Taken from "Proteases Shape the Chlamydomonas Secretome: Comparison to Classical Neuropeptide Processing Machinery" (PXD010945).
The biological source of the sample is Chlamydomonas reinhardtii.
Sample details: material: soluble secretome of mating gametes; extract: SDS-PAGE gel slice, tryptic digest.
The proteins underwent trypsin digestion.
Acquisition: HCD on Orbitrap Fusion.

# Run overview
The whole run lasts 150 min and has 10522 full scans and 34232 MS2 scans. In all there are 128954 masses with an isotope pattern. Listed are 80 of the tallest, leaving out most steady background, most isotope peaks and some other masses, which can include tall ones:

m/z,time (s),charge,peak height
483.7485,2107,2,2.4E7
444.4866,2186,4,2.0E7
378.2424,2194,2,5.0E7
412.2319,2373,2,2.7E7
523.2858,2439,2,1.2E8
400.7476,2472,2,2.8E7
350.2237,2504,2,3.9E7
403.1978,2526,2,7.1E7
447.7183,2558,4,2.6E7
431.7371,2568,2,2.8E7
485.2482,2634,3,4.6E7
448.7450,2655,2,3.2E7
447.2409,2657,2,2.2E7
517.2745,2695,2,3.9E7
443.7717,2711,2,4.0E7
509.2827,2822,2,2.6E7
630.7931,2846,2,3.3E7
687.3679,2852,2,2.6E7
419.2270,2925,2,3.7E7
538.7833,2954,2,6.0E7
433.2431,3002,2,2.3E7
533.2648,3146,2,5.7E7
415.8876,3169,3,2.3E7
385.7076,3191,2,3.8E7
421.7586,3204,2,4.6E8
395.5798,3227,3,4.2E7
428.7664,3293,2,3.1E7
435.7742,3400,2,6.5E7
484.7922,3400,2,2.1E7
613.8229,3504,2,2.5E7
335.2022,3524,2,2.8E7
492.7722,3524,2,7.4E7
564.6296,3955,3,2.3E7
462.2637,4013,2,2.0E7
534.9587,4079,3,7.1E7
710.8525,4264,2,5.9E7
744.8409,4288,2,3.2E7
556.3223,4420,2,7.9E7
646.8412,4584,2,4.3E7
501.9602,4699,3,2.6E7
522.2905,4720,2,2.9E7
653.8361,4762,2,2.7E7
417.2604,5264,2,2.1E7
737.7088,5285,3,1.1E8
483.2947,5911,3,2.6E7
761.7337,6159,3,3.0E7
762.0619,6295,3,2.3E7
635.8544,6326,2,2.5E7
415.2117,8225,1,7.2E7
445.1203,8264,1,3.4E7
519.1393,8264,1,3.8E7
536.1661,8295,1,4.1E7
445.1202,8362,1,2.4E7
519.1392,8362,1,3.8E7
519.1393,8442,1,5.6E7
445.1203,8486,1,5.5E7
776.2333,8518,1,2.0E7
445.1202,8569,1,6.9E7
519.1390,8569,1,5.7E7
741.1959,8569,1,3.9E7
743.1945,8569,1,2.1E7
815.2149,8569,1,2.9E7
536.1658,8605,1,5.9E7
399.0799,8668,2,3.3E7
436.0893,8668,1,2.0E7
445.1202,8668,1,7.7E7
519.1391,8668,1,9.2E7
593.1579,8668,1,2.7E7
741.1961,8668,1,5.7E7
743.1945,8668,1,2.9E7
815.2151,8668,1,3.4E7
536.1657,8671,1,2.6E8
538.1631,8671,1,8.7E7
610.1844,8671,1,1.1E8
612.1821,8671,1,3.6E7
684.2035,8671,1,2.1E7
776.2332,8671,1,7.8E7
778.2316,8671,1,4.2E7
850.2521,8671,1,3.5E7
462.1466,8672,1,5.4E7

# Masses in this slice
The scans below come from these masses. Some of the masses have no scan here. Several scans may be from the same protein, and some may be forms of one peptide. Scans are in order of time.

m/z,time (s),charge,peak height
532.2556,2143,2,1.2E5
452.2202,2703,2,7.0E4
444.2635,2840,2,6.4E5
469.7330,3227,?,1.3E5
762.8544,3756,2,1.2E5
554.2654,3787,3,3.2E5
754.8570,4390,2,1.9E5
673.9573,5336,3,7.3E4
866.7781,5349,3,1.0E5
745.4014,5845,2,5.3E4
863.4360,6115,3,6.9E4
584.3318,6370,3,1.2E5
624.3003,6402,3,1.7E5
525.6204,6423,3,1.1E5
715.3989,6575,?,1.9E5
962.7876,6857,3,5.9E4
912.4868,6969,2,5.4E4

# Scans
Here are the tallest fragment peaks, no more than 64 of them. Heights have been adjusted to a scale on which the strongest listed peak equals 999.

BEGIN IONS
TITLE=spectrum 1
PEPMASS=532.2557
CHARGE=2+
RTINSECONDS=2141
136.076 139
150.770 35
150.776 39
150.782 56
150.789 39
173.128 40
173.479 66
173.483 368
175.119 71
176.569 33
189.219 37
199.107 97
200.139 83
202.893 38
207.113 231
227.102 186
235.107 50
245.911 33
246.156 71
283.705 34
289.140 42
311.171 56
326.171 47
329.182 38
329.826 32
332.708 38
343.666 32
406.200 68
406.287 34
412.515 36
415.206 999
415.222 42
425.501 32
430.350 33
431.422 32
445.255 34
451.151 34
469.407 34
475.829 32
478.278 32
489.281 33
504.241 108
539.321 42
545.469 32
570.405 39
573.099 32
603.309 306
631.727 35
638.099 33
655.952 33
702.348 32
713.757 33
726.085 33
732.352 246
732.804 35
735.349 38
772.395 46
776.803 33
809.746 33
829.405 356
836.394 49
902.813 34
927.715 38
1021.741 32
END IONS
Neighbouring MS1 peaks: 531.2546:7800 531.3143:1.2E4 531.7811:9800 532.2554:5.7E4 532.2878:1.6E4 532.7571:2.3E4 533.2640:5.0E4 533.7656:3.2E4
Annotated peaks: {"415.206": "y7++", "829.405": "y7", "603.309": "y5", "732.352": "y6", "207.113": "a2", "227.102": "PE internal", "136.076": "Y immonium", "504.241": "y4", "199.107": "PE-CO internal", "175.119": "y1", "246.156": "y2", "406.200": "y7-H2O++", "235.107": "b2", "326.171": "PEV internal"}
Proposed peptides: {"YAPEVEEAR": "99%"}
From: Phosducin domain-containing protein (CHLRE_06g291900v5, A0A2K3DQB1)

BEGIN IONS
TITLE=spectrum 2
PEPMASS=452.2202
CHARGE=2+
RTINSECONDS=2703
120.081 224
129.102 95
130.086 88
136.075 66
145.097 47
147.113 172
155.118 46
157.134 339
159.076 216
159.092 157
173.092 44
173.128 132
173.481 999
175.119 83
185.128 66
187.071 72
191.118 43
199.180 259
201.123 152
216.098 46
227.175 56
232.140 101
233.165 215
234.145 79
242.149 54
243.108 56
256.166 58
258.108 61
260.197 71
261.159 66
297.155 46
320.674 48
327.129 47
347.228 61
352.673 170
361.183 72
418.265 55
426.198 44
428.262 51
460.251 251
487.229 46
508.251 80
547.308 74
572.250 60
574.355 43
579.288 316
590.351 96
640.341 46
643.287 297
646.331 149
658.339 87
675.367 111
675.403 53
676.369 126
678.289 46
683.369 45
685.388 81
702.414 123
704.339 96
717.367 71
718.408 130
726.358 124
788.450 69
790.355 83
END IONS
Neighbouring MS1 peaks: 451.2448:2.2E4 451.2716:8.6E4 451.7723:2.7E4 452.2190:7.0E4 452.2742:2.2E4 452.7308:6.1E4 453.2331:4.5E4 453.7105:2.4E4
Annotated peaks: {"460.251": "y4", "159.076": "a2", "159.092": "W immonium", "646.331": "y5", "232.140": "y2", "175.119": "y1", "187.071": "b2", "361.183": "y3", "717.367": "y6", "258.108": "b3"}
Proposed peptides: {"DAAWVEGR": "99%"}
From: Phosducin domain-containing protein (CHLRE_06g291900v5, A0A2K3DQB1)
Further peaks fit a co-eluting peptide: ILQEALSK, charge 2, m/z 451.27; its peaks: y1 147.113, b2 227.175, y2 234.145, y3 347.228, y4 418.265, y5 547.308, y6 675.367, y7 788.450

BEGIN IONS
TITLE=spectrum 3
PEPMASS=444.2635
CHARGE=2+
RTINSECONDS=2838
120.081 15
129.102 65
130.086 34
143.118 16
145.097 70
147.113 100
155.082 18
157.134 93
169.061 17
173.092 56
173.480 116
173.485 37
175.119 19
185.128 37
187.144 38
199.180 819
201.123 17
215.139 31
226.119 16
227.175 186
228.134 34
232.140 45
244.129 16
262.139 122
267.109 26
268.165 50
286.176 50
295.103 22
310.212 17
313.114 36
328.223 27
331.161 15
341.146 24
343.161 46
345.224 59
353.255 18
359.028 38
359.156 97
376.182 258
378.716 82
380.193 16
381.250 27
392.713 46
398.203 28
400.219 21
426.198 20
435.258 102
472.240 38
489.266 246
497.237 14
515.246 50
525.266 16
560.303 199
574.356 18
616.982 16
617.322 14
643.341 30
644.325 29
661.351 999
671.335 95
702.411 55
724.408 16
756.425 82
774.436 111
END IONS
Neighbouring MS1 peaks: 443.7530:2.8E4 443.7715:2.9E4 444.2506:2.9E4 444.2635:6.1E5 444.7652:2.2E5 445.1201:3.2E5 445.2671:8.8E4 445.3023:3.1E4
Annotated peaks: {"661.351": "y6", "199.180": "a2", "376.182": "y3", "489.266": "y4", "560.303": "y5", "227.175": "b2", "262.139": "y2", "774.436": "y7", "435.258": "precursor-H2O++", "147.113": "y1", "359.156": "y3-NH3", "157.134": "AI-CO internal", "756.425": "y7-H2O", "378.716": "y7-H2O++", "145.097": "TA-CO internal", "129.102": "y1-H2O", "173.092": "TA internal", "268.165": "LTA-H2O internal", "286.176": "LTA internal", "343.161": "IND internal", "472.240": "y4-NH3", "187.144": "LT-CO internal", "185.128": "AI internal", "130.086": "y1-NH3", "228.134": "IN internal", "215.139": "LT internal", "643.341": "y6-H2O", "644.325": "y6-NH3", "381.250": "b4-H2O", "328.223": "b3", "400.219": "TAIN internal", "155.082": "TA-H2O internal", "310.212": "b3-H2O", "244.129": "y2-H2O"}
Proposed peptides: {"LLTAINDK": "99%"}
From: shikimate kinase (CHLRE_10g436350v5, A0A2K3DA77)

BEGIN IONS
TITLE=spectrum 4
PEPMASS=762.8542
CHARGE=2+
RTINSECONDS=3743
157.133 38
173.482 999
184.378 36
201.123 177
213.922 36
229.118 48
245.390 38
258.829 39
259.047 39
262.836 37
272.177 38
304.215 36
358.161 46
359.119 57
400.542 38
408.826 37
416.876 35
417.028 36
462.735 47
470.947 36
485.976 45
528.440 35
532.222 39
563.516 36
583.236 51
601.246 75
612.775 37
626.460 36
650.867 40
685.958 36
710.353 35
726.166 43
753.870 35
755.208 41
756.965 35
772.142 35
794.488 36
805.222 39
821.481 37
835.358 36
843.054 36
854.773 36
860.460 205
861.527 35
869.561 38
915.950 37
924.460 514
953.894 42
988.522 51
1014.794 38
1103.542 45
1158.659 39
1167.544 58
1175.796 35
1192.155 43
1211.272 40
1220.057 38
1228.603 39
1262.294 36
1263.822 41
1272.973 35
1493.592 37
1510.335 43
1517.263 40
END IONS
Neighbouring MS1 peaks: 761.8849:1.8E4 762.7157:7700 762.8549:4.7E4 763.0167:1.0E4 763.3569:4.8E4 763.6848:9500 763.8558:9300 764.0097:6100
Annotated peaks: {"924.460": "y8", "860.460": "y8-CH4SO", "201.123": "a2", "601.246": "b6", "1167.544": "y11", "988.522": "y10-CH4SO", "583.236": "b6-H2O", "229.118": "b2", "462.735": "y8++", "358.161": "b3", "1103.542": "y11-CH4SO"}
Proposed peptides: {"DLEDGAPTAAVM(ox)YR": "60%"}
From: shikimate kinase (CHLRE_10g436350v5, A0A2K3DA77), if the peptide is right

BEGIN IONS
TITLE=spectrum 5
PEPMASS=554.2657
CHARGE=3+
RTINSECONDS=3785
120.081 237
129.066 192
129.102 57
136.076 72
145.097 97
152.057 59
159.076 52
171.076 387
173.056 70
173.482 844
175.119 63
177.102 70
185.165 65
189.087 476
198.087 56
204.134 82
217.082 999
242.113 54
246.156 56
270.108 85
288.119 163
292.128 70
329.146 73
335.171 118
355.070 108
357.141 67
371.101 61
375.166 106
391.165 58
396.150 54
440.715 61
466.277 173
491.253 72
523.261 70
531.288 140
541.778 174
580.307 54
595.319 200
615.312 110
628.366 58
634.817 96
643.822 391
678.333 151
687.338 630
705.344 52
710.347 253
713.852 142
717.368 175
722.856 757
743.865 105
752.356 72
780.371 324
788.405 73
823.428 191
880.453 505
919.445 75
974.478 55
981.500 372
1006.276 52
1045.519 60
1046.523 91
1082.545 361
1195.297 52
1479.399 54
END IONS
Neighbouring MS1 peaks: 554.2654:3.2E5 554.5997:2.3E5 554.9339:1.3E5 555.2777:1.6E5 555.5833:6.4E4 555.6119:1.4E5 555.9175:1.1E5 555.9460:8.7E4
Annotated peaks: {"217.082": "b2", "722.856": "y13++", "687.338": "y12++", "880.453": "y7", "189.087": "a2", "643.822": "y11++", "981.500": "y8", "1082.545": "y9", "780.371": "y14++", "710.347": "y5", "120.081": "F immonium", "595.319": "y4", "823.428": "y6", "541.778": "y9++", "466.277": "y3", "288.119": "b3", "678.333": "y12-H2O++", "713.852": "y13-H2O++", "615.312": "y10++", "634.817": "y11-H2O++", "270.108": "b3-H2O", "136.076": "Y immonium", "491.253": "y8++", "292.128": "SGF internal", "357.141": "b4-H2O", "129.102": "y1-H2O", "159.076": "AS internal"}
Proposed peptides: {"TDASGFTTGLDEYRK": "99%"}
From: NECAP PHear domain-containing protein (CHLRE_13g580500v5, A0A2K3D0C1)

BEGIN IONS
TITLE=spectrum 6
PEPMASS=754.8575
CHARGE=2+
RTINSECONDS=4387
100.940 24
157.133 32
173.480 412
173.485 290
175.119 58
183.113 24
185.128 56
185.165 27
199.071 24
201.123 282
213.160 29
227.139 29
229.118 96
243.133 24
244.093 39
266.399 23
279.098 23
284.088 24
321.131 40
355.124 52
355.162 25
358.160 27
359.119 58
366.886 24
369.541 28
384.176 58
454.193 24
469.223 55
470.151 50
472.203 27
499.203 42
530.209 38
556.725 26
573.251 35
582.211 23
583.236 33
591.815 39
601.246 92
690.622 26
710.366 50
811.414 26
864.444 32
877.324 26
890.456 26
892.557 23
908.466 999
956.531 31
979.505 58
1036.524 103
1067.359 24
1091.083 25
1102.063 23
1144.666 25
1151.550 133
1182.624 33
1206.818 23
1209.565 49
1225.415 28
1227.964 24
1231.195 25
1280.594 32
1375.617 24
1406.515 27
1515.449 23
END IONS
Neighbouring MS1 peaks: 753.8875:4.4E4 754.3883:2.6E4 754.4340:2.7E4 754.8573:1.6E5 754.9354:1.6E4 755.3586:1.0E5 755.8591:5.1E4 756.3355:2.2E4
Annotated peaks: {"908.466": "y8", "201.123": "a2", "1151.550": "y11", "1036.524": "y10", "229.118": "b2", "601.246": "b6", "175.119": "y1", "979.505": "y9", "469.223": "y3", "710.366": "y6", "244.093": "DGA internal", "530.209": "b5", "573.251": "a6", "583.236": "b6-H2O", "1280.594": "y12", "358.160": "b3", "811.414": "y7", "890.456": "y8-H2O", "243.133": "LE internal"}
Proposed peptides: {"DLEDGAPTAAVMYR": "99%"}
From: shikimate kinase (CHLRE_10g436350v5, A0A2K3DA77)

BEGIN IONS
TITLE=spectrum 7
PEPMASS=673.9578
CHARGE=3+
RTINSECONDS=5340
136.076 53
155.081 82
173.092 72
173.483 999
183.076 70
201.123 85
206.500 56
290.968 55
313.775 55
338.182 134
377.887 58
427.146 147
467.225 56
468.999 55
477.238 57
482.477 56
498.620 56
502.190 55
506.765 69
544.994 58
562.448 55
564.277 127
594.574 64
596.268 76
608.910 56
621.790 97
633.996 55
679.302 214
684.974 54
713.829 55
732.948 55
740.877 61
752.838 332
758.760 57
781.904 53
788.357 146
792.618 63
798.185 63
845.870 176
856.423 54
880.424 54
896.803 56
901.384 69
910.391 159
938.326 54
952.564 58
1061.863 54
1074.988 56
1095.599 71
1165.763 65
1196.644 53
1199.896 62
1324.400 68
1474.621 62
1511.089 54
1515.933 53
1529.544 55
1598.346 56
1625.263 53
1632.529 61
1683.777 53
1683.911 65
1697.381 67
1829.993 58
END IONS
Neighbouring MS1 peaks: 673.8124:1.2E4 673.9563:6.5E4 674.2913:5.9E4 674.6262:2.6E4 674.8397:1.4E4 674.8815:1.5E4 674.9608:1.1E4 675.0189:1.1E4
Annotated peaks: {"752.838": "y11++", "679.302": "y10++", "845.870": "y13++", "910.391": "y14++", "427.146": "b4-H2O", "788.357": "y12++", "338.182": "y2", "564.277": "y8++", "621.790": "y9++", "596.268": "y4", "173.092": "a2", "183.076": "b2-H2O", "901.384": "y14-H2O++", "506.765": "y7++", "467.225": "y3", "502.190": "DDDR internal", "856.423": "y6", "136.076": "Y immonium"}
Proposed peptides: {"EAEDAFDDDRFLEEYR": "99%"}
From: Phosducin domain-containing protein (CHLRE_06g291900v5, A0A2K3DQB1)

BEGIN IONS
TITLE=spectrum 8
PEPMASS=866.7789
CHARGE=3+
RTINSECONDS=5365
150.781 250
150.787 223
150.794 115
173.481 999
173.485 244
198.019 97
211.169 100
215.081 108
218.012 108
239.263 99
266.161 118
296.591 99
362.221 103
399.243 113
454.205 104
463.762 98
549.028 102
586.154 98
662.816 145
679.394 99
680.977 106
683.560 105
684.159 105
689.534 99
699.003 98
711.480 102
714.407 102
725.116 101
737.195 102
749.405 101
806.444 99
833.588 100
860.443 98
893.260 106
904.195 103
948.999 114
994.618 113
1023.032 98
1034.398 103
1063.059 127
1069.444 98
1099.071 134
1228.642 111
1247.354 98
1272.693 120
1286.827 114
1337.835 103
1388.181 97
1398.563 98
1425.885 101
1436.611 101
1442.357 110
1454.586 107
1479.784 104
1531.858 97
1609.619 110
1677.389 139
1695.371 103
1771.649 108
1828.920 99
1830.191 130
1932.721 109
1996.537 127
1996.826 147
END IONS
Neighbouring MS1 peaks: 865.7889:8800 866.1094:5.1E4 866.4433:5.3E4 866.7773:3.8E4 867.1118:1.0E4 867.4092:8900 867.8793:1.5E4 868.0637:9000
Annotated peaks: none
Proposed peptides: unidentified

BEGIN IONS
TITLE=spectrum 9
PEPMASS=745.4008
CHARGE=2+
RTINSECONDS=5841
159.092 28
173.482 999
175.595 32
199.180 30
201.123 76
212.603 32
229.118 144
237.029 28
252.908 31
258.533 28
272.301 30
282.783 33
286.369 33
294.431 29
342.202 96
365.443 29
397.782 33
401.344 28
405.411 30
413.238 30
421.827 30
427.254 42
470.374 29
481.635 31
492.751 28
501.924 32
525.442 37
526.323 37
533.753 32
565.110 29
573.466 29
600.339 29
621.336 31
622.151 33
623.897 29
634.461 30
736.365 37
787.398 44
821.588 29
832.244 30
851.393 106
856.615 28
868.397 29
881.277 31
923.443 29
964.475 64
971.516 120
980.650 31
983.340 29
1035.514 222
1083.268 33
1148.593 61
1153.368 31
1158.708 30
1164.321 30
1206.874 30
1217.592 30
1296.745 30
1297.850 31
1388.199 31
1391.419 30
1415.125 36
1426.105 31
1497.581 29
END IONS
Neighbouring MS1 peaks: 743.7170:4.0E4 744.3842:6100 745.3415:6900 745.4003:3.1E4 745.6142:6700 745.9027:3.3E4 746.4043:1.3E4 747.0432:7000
Annotated peaks: {"1035.514": "y9", "229.118": "b2", "971.516": "y9-CH4SO", "851.393": "y7", "342.202": "b3", "201.123": "a2", "964.475": "y8", "1148.593": "y10", "787.398": "y7-CH4SO", "427.254": "ELIA internal", "526.323": "b5", "736.365": "y6", "621.336": "y5", "413.238": "IAID internal"}
Proposed peptides: {"VELIAIDDSM(ox)LVR": "99%"}
From: NECAP PHear domain-containing protein (CHLRE_13g580500v5, A0A2K3D0C1)

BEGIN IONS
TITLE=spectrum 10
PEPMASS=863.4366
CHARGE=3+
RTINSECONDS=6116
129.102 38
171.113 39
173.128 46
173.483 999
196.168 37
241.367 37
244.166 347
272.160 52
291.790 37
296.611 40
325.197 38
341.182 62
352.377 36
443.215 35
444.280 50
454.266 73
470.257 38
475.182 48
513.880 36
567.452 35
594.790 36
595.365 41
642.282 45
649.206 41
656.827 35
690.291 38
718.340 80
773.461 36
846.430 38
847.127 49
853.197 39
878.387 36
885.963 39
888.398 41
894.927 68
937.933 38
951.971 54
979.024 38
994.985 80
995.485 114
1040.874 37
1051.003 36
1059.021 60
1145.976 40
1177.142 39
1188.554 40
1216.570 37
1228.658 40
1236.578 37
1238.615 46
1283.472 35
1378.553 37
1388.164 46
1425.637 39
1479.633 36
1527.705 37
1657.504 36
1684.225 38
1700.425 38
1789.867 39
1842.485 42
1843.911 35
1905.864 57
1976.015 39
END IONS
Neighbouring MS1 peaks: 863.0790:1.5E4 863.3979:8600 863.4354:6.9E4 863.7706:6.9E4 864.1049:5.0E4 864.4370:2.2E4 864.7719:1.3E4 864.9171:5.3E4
Annotated peaks: {"244.166": "y2", "995.485": "y18++ isotope", "994.985": "y18++", "718.340": "y6", "454.266": "b5-H2O", "894.927": "y16++", "341.182": "b4-H2O", "1059.021": "y19++", "272.160": "b3", "475.182": "PDFD internal", "1228.658": "y11", "171.113": "b2", "129.102": "y1-H2O", "846.430": "y7", "443.215": "LDVD internal"}
Proposed peptides: {"GLTSLQSLDVDAC(cam)PLATKPDFDPK": "90%"}
From: Uncharacterized protein (CHLRE_08g363700v5, A0A2K3DGN7)

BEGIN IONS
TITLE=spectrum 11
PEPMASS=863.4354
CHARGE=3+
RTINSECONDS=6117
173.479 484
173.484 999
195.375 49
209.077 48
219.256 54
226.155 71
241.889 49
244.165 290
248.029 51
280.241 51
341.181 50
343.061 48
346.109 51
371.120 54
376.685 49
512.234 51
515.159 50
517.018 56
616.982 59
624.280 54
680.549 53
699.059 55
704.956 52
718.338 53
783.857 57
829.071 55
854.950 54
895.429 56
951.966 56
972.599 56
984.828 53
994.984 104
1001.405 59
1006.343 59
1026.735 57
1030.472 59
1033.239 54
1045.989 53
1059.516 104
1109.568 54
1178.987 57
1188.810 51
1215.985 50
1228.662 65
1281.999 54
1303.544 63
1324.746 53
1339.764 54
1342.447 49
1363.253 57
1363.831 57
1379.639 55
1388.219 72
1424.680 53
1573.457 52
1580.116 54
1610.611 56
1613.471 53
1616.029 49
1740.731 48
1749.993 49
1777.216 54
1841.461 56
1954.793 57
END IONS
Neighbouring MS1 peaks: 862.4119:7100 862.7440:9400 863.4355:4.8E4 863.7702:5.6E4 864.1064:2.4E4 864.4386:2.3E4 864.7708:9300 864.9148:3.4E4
Same precursor as scan 10 and at about the same time. Recurring here: scan 10's y2, y6, y11 and y18++.
Annotated peaks: {"244.165": "y2", "994.984": "y18++", "226.155": "y2-H2O", "1228.662": "y11", "718.338": "y6", "341.181": "b4-H2O"}
Proposed peptides: {"GLTSLQSLDVDAC(cam)PLATKPDFDPK": "60%"}
From: Uncharacterized protein (CHLRE_08g363700v5, A0A2K3DGN7), if the peptide is right

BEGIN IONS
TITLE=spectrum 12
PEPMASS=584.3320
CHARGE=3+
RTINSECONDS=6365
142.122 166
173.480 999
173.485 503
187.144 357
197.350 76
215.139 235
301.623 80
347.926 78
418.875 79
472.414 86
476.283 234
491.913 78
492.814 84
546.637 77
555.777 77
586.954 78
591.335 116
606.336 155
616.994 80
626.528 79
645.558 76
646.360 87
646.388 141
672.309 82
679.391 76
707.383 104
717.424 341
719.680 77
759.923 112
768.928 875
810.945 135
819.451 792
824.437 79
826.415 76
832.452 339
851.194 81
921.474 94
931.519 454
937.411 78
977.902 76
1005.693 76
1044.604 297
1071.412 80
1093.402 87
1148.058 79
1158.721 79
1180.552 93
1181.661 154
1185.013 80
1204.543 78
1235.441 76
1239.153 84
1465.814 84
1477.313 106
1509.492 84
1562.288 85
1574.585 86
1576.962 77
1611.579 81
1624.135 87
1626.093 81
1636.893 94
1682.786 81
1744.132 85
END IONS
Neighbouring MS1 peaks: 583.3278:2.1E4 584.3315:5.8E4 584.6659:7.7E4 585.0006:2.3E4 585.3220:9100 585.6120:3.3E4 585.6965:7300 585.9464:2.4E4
Annotated peaks: {"768.928": "y15++", "819.451": "y16++", "931.519": "y9", "187.144": "a2", "717.424": "y7", "832.452": "y8", "1044.604": "y10", "215.139": "b2", "476.283": "y4", "1181.661": "y11", "646.388": "y6", "810.945": "y16-NH3++", "591.335": "y11++", "759.923": "y15-H2O++", "707.383": "b7", "646.360": "y12-H2O++", "546.637": "y16+++", "679.391": "a7"}
Proposed peptides: {"ITGGLQHLVDAGLTSLR": "99%"}
From: Uncharacterized protein (CHLRE_08g363700v5, A0A2K3DGN7)

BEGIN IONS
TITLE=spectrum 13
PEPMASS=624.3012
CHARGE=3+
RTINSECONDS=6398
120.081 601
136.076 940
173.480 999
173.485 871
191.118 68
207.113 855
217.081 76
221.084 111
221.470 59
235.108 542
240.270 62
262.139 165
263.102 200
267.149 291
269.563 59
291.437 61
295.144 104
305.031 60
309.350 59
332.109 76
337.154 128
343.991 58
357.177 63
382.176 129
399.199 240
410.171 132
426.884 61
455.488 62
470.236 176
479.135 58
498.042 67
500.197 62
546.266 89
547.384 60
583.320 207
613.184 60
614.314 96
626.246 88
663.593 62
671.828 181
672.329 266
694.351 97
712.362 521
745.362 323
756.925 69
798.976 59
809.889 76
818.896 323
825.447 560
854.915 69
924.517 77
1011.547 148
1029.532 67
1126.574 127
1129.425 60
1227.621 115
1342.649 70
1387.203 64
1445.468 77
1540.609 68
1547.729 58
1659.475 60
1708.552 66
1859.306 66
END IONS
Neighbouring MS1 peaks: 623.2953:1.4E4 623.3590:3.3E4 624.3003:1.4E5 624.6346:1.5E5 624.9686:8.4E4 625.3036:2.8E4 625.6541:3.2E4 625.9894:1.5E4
Annotated peaks: {"136.076": "Y immonium", "207.113": "a2", "120.081": "F immonium", "825.447": "y7", "235.108": "b2", "712.362": "y6", "818.896": "y14++", "745.362": "y13++", "267.149": "FF-CO internal", "672.329": "y12++ isotope", "399.199": "y3", "583.320": "y5", "263.102": "FD internal", "671.828": "y12++", "470.236": "y4", "262.139": "y2", "1011.547": "y9", "410.171": "FFD internal", "382.176": "b3", "1126.574": "y10", "1227.621": "y11", "295.144": "FF internal", "694.351": "y6-H2O", "614.314": "y11++", "546.266": "y14+++", "924.517": "y8", "809.889": "y14-H2O++", "217.081": "DT internal", "332.109": "DTD internal", "1342.649": "y12"}
Proposed peptides: {"YAFFDTDSVIELAHDK": "99%"}
From: shikimate kinase (CHLRE_10g436350v5, A0A2K3DA77)

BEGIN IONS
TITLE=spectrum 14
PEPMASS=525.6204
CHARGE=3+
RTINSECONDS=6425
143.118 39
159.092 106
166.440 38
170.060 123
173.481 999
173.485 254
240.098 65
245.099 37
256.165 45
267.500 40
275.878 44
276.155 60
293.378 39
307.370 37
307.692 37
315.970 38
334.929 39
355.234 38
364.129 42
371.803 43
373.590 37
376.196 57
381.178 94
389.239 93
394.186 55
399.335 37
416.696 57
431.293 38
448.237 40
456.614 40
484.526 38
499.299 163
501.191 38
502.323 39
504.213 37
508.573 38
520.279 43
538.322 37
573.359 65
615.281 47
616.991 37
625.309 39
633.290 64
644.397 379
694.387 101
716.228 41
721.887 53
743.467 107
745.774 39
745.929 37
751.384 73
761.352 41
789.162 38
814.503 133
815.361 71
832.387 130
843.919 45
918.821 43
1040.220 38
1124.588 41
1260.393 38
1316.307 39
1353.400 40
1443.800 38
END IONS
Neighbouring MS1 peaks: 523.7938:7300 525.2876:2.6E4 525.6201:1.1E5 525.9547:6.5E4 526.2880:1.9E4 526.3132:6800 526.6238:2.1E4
Annotated peaks: {"644.397": "y6", "814.503": "y8", "832.387": "b7", "743.467": "y7", "381.178": "b6++", "389.239": "y3", "815.361": "b7-NH3", "573.359": "y5", "633.290": "b5", "276.155": "y2", "416.696": "b7++", "615.281": "b5-H2O", "256.165": "AAI internal", "761.352": "b6", "502.323": "y4", "355.234": "VAAI internal"}
Proposed peptides: {"M(ox)KDIEQAVAAILEK": "99%"}
From: Uncharacterized protein (CHLRE_08g363700v5, A0A2K3DGN7)

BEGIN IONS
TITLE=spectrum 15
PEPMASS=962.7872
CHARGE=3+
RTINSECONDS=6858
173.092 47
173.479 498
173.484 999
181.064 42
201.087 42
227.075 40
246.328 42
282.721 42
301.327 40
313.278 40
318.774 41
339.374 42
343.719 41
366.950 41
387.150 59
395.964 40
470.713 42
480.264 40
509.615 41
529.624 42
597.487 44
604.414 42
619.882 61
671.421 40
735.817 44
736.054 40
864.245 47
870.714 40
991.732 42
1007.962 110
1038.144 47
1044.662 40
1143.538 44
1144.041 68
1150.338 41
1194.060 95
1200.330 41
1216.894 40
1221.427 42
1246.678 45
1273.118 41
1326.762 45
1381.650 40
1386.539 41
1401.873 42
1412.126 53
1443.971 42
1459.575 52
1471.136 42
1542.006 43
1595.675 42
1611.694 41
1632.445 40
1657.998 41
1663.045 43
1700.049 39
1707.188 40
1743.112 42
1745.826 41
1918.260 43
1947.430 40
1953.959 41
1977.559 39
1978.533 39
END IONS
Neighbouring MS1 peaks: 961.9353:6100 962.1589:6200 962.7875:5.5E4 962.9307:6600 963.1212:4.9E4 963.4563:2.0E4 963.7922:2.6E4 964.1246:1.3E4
Annotated peaks: {"1007.962": "y17++", "1194.060": "y21++", "1144.041": "y20++ isotope", "387.150": "b4", "173.092": "a2", "1143.538": "y20++", "201.087": "b2"}
Proposed peptides: {"AEADLTGLTPGHPYPWEEDFDLLGDK": "60%"}
From: shikimate kinase (CHLRE_10g436350v5, A0A2K3DA77), if the peptide is right

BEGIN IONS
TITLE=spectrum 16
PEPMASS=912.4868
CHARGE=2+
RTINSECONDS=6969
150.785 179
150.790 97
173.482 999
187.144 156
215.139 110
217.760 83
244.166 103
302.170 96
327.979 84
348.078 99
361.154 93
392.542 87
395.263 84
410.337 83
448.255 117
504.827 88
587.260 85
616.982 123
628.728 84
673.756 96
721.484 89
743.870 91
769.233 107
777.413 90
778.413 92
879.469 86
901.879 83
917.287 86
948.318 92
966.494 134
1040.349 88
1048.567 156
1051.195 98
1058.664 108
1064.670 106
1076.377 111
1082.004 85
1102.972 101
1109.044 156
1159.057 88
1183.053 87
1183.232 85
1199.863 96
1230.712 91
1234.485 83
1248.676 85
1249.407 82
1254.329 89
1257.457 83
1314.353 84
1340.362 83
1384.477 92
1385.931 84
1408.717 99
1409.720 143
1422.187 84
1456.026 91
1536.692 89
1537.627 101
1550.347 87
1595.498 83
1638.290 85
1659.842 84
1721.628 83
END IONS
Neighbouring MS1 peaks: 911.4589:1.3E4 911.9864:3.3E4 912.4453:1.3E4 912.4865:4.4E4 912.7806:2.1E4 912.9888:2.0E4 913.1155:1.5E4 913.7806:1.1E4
Annotated peaks: {"187.144": "a2", "1048.567": "y10", "1409.720": "y13 isotope", "448.255": "y4", "215.139": "b2", "244.166": "y2", "1408.717": "y13", "302.170": "b3", "778.413": "y7 isotope", "777.413": "y7", "1248.676": "y12"}
Proposed peptides: {"TLSLC(cam)SLGLTSLEGFPK picked at isotope +1": "90%"}
From: Uncharacterized protein (CHLRE_08g363700v5, A0A2K3DGN7)

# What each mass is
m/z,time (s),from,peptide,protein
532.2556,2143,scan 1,YAPEVEEAR,Phosducin domain-containing protein (A0A2K3DQB1)
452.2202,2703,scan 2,DAAWVEGR,Phosducin domain-containing protein (A0A2K3DQB1)
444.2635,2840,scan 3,LLTAINDK,shikimate kinase (A0A2K3DA77)
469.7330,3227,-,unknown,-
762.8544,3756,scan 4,DLEDGAPTAAVM(ox)YR (uncertain),"shikimate kinase (A0A2K3DA77), if the peptide is right"
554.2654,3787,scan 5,TDASGFTTGLDEYRK,NECAP PHear domain-containing protein (A0A2K3D0C1)
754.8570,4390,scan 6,DLEDGAPTAAVMYR,shikimate kinase (A0A2K3DA77)
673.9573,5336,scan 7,EAEDAFDDDRFLEEYR,Phosducin domain-containing protein (A0A2K3DQB1)
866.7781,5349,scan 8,unknown,-
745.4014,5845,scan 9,VELIAIDDSM(ox)LVR,NECAP PHear domain-containing protein (A0A2K3D0C1)
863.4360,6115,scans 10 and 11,GLTSLQSLDVDAC(cam)PLATKPDFDPK,Uncharacterized protein (A0A2K3DGN7)
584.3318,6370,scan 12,ITGGLQHLVDAGLTSLR,Uncharacterized protein (A0A2K3DGN7)
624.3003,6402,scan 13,YAFFDTDSVIELAHDK,shikimate kinase (A0A2K3DA77)
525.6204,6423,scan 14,M(ox)KDIEQAVAAILEK,Uncharacterized protein (A0A2K3DGN7)
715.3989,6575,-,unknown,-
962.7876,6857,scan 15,AEADLTGLTPGHPYPWEEDFDLLGDK (uncertain),"shikimate kinase (A0A2K3DA77), if the peptide is right"
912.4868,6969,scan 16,TLSLC(cam)SLGLTSLEGFPK picked at isotope +1,Uncharacterized protein (A0A2K3DGN7)

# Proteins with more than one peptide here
- Scans 1, 2 and 7: 3 peptides of Phosducin domain-containing protein (CHLRE_06g291900v5, A0A2K3DQB1). These scans cover residues 40-56 and 63-78 of its 251 residues.
- Scans 3, 6 and 13: 3 peptides of shikimate kinase (CHLRE_10g436350v5, A0A2K3DA77). These scans cover residues 129-144 and 268-289 of its 332 residues. Scans 4 and 15 may belong here too.
- Scans 5 and 9: 2 peptides of NECAP PHear domain-containing protein (CHLRE_13g580500v5, A0A2K3D0C1). These scans cover residues 30-42 and 101-115 of its 238 residues.
- Scans 10, 12, 14 and 16: 4 peptides of Uncharacterized protein (CHLRE_08g363700v5, A0A2K3DGN7). These scans cover residues 79-92, 125-141, 155-171 and 191-214 of its 340 residues. Scan 11 may belong here too.